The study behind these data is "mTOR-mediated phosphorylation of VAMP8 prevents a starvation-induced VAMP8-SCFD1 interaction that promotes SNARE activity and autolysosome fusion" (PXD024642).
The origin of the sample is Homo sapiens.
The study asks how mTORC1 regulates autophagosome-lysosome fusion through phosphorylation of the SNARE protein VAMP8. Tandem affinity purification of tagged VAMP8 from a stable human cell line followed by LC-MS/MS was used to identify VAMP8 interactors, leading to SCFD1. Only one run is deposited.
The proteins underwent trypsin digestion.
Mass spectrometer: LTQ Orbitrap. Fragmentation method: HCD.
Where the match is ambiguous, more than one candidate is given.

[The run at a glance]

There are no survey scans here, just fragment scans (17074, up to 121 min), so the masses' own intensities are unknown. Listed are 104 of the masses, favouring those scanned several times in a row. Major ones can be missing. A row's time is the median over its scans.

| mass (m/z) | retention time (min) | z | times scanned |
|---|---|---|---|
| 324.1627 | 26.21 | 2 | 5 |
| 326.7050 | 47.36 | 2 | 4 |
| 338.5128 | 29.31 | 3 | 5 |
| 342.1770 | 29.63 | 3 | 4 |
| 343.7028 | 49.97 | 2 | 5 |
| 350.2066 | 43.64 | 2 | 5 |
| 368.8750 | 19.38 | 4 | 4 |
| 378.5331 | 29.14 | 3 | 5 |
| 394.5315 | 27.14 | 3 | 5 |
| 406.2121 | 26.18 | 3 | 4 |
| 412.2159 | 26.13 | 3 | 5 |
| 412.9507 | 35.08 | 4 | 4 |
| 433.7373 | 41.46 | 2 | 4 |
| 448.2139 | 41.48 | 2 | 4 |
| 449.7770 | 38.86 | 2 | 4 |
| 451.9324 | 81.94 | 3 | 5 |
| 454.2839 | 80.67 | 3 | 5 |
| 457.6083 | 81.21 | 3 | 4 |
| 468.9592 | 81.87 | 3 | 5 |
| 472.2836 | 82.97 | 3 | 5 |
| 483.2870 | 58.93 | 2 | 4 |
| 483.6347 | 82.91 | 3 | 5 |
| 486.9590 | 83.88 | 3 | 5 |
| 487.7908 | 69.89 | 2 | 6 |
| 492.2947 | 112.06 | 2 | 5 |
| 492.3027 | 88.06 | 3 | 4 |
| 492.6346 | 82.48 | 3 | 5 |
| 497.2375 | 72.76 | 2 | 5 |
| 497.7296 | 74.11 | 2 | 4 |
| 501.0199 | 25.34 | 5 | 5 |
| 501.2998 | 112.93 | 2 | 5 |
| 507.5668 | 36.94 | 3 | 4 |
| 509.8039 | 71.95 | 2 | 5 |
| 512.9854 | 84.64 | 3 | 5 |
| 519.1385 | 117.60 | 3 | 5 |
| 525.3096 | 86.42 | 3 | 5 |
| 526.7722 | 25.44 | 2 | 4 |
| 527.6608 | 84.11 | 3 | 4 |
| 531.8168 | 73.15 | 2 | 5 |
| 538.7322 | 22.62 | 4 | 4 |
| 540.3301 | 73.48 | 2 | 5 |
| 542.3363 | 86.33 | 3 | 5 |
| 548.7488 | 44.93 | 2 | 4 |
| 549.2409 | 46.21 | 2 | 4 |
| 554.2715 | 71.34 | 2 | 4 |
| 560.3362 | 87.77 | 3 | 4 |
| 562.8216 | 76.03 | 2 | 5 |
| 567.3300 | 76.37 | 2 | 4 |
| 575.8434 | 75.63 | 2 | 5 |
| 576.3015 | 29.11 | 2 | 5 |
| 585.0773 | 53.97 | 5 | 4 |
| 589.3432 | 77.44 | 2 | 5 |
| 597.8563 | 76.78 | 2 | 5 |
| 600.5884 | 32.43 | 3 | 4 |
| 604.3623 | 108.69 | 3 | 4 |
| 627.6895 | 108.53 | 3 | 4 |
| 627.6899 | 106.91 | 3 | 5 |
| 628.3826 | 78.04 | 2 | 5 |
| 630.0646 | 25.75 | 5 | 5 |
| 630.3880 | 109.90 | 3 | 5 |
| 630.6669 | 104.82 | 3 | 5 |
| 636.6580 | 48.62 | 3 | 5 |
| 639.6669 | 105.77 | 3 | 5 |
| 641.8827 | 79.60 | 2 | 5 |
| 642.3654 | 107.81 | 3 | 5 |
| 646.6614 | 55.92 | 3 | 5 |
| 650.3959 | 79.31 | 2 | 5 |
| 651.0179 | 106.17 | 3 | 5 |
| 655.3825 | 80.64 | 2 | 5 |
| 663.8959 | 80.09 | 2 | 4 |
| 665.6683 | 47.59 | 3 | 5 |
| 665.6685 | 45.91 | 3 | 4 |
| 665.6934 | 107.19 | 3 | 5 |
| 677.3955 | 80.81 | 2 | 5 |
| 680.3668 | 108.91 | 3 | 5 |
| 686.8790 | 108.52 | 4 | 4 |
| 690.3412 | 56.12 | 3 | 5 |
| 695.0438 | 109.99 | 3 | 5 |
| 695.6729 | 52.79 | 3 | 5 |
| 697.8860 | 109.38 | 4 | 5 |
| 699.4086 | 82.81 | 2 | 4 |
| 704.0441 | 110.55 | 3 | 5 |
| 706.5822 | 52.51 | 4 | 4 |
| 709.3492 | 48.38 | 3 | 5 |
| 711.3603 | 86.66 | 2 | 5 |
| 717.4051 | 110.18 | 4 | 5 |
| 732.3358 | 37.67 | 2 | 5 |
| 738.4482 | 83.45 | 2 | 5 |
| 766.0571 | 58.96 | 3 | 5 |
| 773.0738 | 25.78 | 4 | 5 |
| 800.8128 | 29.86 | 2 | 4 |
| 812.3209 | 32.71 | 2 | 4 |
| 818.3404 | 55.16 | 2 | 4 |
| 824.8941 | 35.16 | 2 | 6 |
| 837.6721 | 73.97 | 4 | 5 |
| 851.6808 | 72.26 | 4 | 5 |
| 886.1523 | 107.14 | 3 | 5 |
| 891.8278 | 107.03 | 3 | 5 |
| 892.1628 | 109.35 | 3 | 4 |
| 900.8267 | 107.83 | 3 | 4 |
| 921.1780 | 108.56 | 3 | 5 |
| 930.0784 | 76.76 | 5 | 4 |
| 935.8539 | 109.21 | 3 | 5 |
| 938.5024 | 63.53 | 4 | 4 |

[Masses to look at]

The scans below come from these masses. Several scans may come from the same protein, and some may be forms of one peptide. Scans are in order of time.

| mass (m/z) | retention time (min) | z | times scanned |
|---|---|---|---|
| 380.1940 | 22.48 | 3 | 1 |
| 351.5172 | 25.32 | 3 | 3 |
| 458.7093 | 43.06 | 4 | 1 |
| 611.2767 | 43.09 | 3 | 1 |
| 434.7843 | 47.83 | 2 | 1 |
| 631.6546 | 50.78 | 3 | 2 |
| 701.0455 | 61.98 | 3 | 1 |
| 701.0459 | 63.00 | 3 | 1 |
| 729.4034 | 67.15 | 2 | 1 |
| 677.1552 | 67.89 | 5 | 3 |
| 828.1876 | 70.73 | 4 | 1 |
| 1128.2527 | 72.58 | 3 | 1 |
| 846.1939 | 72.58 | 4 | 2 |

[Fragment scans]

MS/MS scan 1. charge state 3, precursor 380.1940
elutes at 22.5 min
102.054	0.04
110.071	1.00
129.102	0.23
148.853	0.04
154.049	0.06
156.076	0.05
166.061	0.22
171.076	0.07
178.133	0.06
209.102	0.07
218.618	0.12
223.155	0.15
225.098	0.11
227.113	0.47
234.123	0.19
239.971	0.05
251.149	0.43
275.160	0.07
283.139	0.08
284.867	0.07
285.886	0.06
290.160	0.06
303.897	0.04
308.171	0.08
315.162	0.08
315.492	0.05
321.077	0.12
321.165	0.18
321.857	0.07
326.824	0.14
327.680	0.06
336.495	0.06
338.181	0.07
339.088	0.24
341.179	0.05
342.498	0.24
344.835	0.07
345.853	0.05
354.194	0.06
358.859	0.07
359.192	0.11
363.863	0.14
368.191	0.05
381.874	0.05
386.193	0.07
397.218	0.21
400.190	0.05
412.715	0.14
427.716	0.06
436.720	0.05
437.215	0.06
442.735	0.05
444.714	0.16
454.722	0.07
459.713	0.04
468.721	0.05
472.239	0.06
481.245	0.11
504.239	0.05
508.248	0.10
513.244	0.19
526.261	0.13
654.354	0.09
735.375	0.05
Fragment assignments: 227.113 -> y2; 397.218 -> y4; 526.261 -> y5; 654.354 -> y6; 327.680 -> y6^2; 444.714 -> y8^2; 513.244 -> y9^2; 342.498 -> y9^3; 251.149 -> b2; 338.181 -> b3; 400.190 -> b7^2; 209.102 -> y2-18; 508.248 -> y5-18; 412.715 -> y8-64^2; 481.245 -> y9-64^2; 504.239 -> y9-18^2; 735.375 -> b7-64; 223.155 -> a2; 358.859 -> p-64^3; 225.098 -> internal HS; 308.171 -> internal GIH; 437.215 -> internal EGIH; 102.054 -> imm(E); 110.071 -> imm(H)
Candidate: LHSM[+15.9949]KEGIHA
Reliability: secure

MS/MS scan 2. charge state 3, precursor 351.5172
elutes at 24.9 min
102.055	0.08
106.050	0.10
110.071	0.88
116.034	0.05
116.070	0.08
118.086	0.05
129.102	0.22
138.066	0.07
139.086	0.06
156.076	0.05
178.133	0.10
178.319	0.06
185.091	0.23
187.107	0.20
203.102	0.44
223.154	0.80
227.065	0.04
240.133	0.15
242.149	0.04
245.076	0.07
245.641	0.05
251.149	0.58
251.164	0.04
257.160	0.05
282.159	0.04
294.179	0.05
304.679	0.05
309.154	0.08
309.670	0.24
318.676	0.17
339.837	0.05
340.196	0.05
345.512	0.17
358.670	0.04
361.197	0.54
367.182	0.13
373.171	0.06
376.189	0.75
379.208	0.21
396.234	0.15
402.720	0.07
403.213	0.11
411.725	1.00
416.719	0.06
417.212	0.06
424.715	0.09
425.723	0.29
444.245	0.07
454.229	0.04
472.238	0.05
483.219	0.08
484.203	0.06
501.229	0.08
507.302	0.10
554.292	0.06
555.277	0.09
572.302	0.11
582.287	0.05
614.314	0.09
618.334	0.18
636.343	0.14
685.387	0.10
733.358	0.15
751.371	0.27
Fragment assignments: 106.050 -> y1; 203.102 -> y2; 251.149 -> b2; 379.208 -> b3; 507.302 -> b4; 636.343 -> b5; 318.676 -> b5^2; 751.371 -> b6; 376.189 -> b6^2; 425.723 -> b7^2; 185.091 -> y2-18; 361.197 -> b3-18; 245.641 -> b4-17^2; 618.334 -> b5-18; 309.670 -> b5-18^2; 733.358 -> b6-18; 367.182 -> b6-18^2; 416.719 -> b7-18^2; 417.212 -> b7-17^2; 223.154 -> a2; 345.512 -> p-18^3; 227.065 -> internal ED-18; 242.149 -> internal IQ; 245.076 -> internal ED; 257.160 -> internal QK; 373.171 -> internal KED; 472.238 -> internal KEDV; 501.229 -> internal QKED; 102.055 -> imm(E); 110.071 -> imm(H)
Candidate: HIQKEDVPS
Reliability: secure

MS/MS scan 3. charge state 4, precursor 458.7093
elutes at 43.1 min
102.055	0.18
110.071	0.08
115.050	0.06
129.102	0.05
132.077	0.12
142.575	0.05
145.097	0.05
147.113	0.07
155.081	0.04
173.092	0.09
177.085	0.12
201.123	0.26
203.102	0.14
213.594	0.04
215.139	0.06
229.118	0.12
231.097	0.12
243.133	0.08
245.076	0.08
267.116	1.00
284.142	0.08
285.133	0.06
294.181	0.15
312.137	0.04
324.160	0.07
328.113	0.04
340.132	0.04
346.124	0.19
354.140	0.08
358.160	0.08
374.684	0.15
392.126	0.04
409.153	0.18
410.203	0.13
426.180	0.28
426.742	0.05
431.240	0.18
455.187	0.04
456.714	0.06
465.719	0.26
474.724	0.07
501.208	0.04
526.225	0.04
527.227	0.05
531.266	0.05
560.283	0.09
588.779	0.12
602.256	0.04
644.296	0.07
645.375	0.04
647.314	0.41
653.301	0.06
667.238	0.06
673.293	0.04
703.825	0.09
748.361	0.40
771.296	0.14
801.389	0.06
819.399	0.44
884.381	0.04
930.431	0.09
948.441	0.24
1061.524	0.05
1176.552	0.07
Fragment assignments: no assignments
Candidate: no confident match

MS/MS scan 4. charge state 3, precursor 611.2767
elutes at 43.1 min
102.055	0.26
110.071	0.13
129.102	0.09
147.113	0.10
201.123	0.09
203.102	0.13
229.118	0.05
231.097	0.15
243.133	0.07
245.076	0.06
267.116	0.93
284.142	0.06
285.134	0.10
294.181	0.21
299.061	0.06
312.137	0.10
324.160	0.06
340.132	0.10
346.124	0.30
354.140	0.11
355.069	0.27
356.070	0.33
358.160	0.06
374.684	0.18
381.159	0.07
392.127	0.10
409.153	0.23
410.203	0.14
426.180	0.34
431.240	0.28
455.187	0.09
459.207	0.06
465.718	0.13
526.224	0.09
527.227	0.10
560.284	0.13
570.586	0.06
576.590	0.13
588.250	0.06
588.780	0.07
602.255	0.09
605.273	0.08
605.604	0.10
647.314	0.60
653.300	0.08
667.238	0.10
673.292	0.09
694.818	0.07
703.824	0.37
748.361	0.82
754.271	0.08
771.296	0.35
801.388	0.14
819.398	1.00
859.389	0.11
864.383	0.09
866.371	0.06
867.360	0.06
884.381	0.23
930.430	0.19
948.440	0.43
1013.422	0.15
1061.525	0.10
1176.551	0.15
Fragment assignments: no assignments
Candidate: no peptide assigned

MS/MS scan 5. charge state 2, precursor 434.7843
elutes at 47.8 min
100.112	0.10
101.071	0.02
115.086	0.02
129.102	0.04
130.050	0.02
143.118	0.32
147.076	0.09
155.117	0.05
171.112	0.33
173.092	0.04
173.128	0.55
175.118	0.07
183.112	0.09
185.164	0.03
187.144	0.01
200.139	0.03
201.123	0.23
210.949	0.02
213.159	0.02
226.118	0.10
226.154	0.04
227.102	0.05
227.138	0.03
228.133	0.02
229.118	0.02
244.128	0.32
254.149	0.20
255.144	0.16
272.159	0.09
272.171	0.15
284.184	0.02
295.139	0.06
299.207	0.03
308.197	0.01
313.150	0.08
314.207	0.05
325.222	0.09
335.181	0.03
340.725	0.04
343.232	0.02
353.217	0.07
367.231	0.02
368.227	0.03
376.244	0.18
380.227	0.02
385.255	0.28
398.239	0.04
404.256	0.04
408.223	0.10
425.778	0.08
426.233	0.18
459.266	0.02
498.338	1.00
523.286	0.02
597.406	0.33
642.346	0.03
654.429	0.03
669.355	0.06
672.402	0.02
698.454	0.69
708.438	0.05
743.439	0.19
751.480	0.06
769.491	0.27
Fragment assignments: 175.118 -> y1; 272.171 -> y2; 385.255 -> y3; 498.338 -> y4; 299.207 -> y5^2; 272.159 -> b3; 255.144 -> y2-17; 368.227 -> y3-17; 254.149 -> b3-18; 353.217 -> b4-18; 425.778 -> p-18^2
Candidate: TGLVLLPR
Reliability: secure

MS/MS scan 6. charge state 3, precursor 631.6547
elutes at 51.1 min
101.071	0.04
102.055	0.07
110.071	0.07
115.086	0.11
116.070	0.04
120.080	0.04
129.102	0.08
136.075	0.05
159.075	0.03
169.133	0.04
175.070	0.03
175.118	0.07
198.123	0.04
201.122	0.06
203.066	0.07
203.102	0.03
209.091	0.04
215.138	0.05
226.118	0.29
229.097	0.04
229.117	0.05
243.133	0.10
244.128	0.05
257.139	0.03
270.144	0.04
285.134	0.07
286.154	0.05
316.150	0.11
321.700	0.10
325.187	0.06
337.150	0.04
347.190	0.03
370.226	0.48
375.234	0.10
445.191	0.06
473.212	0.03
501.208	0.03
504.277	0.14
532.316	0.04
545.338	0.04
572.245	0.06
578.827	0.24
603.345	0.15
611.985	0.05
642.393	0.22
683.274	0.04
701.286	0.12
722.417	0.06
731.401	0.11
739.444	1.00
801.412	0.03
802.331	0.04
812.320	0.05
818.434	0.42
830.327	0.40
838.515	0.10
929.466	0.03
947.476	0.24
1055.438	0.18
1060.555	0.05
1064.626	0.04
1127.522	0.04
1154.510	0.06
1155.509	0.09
Fragment assignments: 175.118 -> y1; 375.234 -> y3; 545.338 -> y5; 642.393 -> y6; 321.700 -> y6^2; 739.444 -> y7; 370.226 -> y7^2; 838.515 -> y8; 532.316 -> y10^2; 285.134 -> b2; 501.208 -> b4; 572.245 -> b5; 701.286 -> b6; 830.327 -> b7; 1055.438 -> b9; 1154.510 -> b10; 722.417 -> y7-17; 683.274 -> b6-18; 812.320 -> b7-18; 257.139 -> a2; 473.212 -> a4; 802.331 -> a7; 198.123 -> internal PQ-28; 201.122 -> internal LS; 226.118 -> internal PQ; 325.187 -> internal PQV; 101.071 -> imm(Q); 102.055 -> imm(E); 110.071 -> imm(H); 120.080 -> imm(F)
Candidate: HFSEAEEPQVPPAVLSR
Reliability: secure

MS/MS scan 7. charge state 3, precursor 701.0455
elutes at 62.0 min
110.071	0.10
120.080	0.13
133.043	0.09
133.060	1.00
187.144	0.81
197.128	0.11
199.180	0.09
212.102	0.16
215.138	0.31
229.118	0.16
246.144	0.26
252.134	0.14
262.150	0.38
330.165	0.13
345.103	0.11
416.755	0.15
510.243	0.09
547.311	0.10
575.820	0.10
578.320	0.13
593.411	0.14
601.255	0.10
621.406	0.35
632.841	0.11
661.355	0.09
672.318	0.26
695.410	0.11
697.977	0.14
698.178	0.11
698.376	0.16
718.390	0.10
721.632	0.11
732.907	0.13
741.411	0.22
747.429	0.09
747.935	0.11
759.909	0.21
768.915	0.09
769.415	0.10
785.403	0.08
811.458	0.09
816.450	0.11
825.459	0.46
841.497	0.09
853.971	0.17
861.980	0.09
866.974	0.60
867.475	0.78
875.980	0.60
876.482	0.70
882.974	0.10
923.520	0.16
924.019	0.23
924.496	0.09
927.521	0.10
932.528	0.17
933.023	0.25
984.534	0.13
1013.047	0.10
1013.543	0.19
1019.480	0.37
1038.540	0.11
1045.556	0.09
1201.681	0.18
Fragment assignments: no assignments
Candidate: no reliable match

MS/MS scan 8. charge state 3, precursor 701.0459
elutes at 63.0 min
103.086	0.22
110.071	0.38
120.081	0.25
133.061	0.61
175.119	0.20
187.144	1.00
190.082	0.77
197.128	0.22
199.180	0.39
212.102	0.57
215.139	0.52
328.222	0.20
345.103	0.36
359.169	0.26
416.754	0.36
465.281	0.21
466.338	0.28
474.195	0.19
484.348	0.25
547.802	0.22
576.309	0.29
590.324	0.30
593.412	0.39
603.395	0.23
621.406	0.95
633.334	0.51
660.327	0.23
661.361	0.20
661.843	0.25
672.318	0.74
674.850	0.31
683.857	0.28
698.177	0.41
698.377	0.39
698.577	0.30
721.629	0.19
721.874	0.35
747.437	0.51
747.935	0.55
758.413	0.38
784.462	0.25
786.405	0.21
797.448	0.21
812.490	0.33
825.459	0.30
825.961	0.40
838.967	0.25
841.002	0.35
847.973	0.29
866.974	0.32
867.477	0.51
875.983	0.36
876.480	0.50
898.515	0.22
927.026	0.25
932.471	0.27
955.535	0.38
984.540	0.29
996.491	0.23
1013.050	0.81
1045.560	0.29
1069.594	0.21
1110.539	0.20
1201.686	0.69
Fragment assignments: 175.119 -> y1; 590.324 -> y5; 661.361 -> y6; 758.413 -> y7; 932.471 -> y9; 1045.560 -> y10; 359.169 -> y3-17
Candidate: LDNDIMLIKLSSPATLNSR
Reliability: probable

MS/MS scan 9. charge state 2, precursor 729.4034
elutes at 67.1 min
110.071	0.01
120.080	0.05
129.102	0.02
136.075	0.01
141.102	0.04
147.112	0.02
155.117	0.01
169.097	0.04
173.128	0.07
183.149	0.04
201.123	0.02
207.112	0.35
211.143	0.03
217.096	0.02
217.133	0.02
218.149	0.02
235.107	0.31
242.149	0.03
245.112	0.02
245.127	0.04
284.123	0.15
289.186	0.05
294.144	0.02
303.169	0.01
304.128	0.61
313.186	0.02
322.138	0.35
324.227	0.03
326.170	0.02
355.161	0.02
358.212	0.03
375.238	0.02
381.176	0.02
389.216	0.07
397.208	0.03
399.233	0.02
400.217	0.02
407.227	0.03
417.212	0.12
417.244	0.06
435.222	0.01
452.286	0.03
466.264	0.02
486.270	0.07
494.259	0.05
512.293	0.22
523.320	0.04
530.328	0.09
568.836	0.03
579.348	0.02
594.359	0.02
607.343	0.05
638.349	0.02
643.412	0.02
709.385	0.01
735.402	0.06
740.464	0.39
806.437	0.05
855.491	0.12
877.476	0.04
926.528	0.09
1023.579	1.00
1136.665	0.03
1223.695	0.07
Fragment assignments: 147.112 -> y1; 218.149 -> y2; 289.186 -> y3; 417.244 -> y4; 530.328 -> y5; 643.412 -> y6; 740.464 -> y7; 855.491 -> y8; 926.528 -> y9; 1023.579 -> y10; 512.293 -> y10^2; 1136.665 -> y11; 568.836 -> y11^2; 1223.695 -> y12; 235.107 -> b2; 322.138 -> b3; 435.222 -> b4; 129.102 -> y1-18; 201.123 -> y2-17; 399.233 -> y4-18; 400.217 -> y4-17; 217.096 -> b2-18; 304.128 -> b3-18; 417.212 -> b4-18; 207.112 -> a2; 294.144 -> a3; 407.227 -> a4; 141.102 -> internal PA-28; 169.097 -> internal PA; 183.149 -> internal LP-28; 211.143 -> internal LP; 242.149 -> internal LQ; 284.123 -> internal PAD; 313.186 -> internal LQA; 324.227 -> internal PIL; 326.170 -> internal DPI; 381.176 -> internal PADP; 397.208 -> internal LPAD; 452.286 -> internal PILQ; 494.259 -> internal PADPI; 523.320 -> internal PILQA; 594.359 -> internal PILQAA; 607.343 -> internal PADPIL; 120.080 -> imm(F)
Candidate: SFSLPADPILQAAK
Reliability: secure

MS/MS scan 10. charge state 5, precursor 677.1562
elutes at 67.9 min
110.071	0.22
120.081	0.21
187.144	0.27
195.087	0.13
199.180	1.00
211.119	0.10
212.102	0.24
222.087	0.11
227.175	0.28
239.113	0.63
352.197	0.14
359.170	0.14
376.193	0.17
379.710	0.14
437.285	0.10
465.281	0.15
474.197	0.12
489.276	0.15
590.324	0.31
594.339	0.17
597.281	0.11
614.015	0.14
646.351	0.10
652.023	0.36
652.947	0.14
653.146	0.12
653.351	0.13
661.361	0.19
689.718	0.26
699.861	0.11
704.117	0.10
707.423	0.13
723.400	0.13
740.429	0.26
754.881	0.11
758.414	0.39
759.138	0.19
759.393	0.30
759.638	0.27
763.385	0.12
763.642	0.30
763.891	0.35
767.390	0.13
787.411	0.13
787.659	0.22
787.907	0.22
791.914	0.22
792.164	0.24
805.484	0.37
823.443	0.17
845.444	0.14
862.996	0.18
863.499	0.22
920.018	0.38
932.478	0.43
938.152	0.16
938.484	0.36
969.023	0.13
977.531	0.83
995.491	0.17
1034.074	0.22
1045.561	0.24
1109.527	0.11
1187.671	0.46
Fragment assignments: 376.193 -> y3; 489.276 -> y4; 590.324 -> y5; 661.361 -> y6; 758.414 -> y7; 379.710 -> y7^2; 845.444 -> y8; 932.478 -> y9; 1045.561 -> y10; 787.411 -> y21^3; 359.170 -> y3-17; 110.071 -> imm(H); 120.081 -> imm(F)
Candidate: [+28.0313]-IITHPNFNGNTLDNDIM[+15.9949]LIK[+28.0313]LSSPATLNSR
Reliability: outside chance

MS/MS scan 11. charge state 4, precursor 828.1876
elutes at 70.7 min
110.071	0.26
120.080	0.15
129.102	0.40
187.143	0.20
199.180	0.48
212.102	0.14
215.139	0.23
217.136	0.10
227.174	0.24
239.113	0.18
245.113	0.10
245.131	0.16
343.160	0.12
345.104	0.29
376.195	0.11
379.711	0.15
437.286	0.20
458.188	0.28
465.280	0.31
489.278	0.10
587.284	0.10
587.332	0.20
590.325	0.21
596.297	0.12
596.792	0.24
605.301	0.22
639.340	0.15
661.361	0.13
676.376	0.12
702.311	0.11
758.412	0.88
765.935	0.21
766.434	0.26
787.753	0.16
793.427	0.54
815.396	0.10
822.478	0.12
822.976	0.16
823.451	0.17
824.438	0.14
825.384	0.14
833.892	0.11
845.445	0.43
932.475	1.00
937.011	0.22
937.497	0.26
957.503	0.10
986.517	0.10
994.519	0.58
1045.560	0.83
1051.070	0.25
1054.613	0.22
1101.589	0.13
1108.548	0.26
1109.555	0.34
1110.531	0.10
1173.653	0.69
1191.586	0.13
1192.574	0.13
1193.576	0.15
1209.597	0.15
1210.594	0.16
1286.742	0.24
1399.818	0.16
Against scan 8, the neutral mass is about 1208.61 Da heavier. Shared peaks include that scan's y5, y6, y7, y9 and y10.
Fragment assignments: 376.195 -> y3; 489.278 -> y4; 590.325 -> y5; 661.361 -> y6; 758.412 -> y7; 379.711 -> y7^2; 845.445 -> y8; 932.475 -> y9; 1045.560 -> y10; 1173.653 -> y11; 587.332 -> y11^2; 1286.742 -> y12; 1399.818 -> y13; 765.935 -> y14^2; 822.478 -> y15^2; 937.011 -> y17^2; 1051.070 -> y19^2; 1101.589 -> y20^2; 227.174 -> b2; 465.280 -> b4; 676.376 -> b6; 823.451 -> b7; 937.497 -> b8; 994.519 -> b9; 1108.548 -> b10; 1209.597 -> b11; 605.301 -> b11^2; 833.892 -> b15^2; 793.427 -> b21^3; 1191.586 -> b11-18; 1192.574 -> b11-17; 596.297 -> b11-18^2; 596.792 -> b11-17^2; 825.384 -> b15-17^2; 199.180 -> a2; 437.286 -> a4; 187.143 -> internal IT-28; 212.102 -> internal PN; 215.139 -> internal IT; 217.136 -> internal IM-28; 239.113 -> internal TH; 245.131 -> internal IM; 343.160 -> internal LDN; 345.104 -> internal DND; 458.188 -> internal LDND; 110.071 -> imm(H); 120.080 -> imm(F); 766.434 -> y14^2 iso1; 822.976 -> y15^2 iso1; 1109.555 -> b10 iso1; 1193.576 -> b11-17 iso1; 1210.594 -> b11 iso1
Candidate: IITHPNFNGNTLDNDIMLIKLSSPATLNSR
Reliability: secure

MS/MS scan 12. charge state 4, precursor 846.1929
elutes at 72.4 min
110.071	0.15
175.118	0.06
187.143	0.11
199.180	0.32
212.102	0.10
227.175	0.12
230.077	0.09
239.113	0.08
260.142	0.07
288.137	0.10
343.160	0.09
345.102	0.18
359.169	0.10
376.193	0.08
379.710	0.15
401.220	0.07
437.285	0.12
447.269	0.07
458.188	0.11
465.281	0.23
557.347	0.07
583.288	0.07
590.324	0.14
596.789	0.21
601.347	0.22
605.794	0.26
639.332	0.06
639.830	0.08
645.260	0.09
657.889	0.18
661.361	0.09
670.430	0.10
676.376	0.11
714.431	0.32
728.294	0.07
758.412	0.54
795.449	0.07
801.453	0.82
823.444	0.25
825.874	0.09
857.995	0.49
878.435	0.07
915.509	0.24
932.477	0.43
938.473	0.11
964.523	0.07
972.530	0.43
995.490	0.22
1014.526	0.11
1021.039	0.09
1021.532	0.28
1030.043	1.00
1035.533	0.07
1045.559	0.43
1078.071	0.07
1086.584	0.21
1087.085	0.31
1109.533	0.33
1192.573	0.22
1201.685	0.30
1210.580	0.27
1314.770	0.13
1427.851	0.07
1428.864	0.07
Fragment assignments: 175.118 -> y1; 376.193 -> y3; 590.324 -> y5; 661.361 -> y6; 758.412 -> y7; 379.710 -> y7^2; 932.477 -> y9; 1045.559 -> y10; 1201.685 -> y11; 601.347 -> y11^2; 1314.770 -> y12; 657.889 -> y12^2; 1427.851 -> y13; 714.431 -> y13^2; 359.169 -> y3-17; 343.160 -> internal LDN; 345.102 -> internal DND; 458.188 -> internal LDND; 110.071 -> imm(H); 1428.864 -> y13 iso1
Candidate: [+28.0313]-IITHPNFNGNTLDNDIM[+15.9949]LIK[+28.0313]LSSPATLNSR
Reliability: outside chance

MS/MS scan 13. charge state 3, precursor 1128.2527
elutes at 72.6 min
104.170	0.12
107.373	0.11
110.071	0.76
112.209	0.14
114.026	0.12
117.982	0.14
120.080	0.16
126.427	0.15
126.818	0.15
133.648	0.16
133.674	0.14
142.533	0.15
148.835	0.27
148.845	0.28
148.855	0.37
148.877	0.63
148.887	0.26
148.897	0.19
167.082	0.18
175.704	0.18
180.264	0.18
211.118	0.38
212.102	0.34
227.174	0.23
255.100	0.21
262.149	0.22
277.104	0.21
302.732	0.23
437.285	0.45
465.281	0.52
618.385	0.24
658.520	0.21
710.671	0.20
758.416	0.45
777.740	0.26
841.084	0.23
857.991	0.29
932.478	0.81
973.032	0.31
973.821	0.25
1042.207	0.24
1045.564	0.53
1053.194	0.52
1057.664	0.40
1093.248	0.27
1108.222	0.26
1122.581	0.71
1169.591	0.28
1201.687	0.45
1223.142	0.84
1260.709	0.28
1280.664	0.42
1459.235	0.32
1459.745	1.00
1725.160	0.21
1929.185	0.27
Fragment assignments: 262.149 -> y2; 758.416 -> y7; 932.478 -> y9; 1045.564 -> y10; 1280.664 -> y23^2; 1459.745 -> y26^2; 227.174 -> b2; 465.281 -> b4; 1169.591 -> b20^2; 437.285 -> a4; 1122.581 -> p-17^3; 110.071 -> imm(H); 120.080 -> imm(F)
Candidate: IITHPNFNGNTLD[+57.0215]NDIM[+15.9949]LIKLSSPATLNSR
Reliability: outside chance
Also possible: IITHPNFNGNTLDND[+57.0215]IM[+15.9949]LIKLSSPATLNSR (outside chance); IITHPNFNGNTLDNDIM[+15.9949]LIK[+57.0215]LSSPATLNSR (outside chance)

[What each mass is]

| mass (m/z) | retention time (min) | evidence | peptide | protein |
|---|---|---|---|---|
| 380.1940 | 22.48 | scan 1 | LHSM[+15.9949]KEGIHA | CSN1S1 of Bos taurus, a contaminant |
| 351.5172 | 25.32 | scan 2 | HIQKEDVPS | CSN1S1 of Bos taurus, a contaminant |
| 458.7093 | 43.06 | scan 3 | unlabelled | - |
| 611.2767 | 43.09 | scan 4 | unlabelled | - |
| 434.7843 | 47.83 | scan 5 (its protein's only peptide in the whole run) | TGLVLLPR | PRRG1 (rests on one peptide) |
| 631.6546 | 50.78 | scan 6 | HFSEAEEPQVPPAVLSR | PPP1R3G |
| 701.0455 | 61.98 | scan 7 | unlabelled | - |
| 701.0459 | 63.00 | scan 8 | LDNDIMLIKLSSPATLNSR | Trypsin (P00761) of Sus scrofa, a contaminant |
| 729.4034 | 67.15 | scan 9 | SFSLPADPILQAAK | PPP1R3G |
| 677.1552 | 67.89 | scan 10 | [+28.0313]-IITHPNFNGNTLDNDIM[+15.9949]LIK[+28.0313]LSSPATLNSR (only a guess) | Trypsin (P00761) of Sus scrofa, a contaminant, if the peptide is right |
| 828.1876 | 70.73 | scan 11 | IITHPNFNGNTLDNDIMLIKLSSPATLNSR | Trypsin (P00761) of Sus scrofa, a contaminant |
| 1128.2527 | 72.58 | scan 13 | IITHPNFNGNTLD[+57.0215]NDIM[+15.9949]LIKLSSPATLNSR (only a guess) | Trypsin (P00761) of Sus scrofa, a contaminant, if the peptide is right |
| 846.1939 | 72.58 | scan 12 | [+28.0313]-IITHPNFNGNTLDNDIM[+15.9949]LIK[+28.0313]LSSPATLNSR (only a guess) | Trypsin (P00761) of Sus scrofa, a contaminant, if the peptide is right |

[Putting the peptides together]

- Scans 1 and 2: 2 peptides of Alpha-S1-casein (CSN1S1, P02662, Bos taurus), a common contaminant. These scans cover residues 95-103 and 135-144 of its 214 residues.
- Scans 6 and 9: 2 peptides of Protein phosphatase 1 regulatory subunit 3G (PPP1R3G, B7ZBB8). These scans cover residues 84-97 and 147-163 of its 358 residues.
- Scans 8 and 11: 2 peptides of Trypsin (P00761, Sus scrofa), a common contaminant. These scans cover residues 78-107 of its 231 residues. Scans 10, 12 and 13 may belong here too.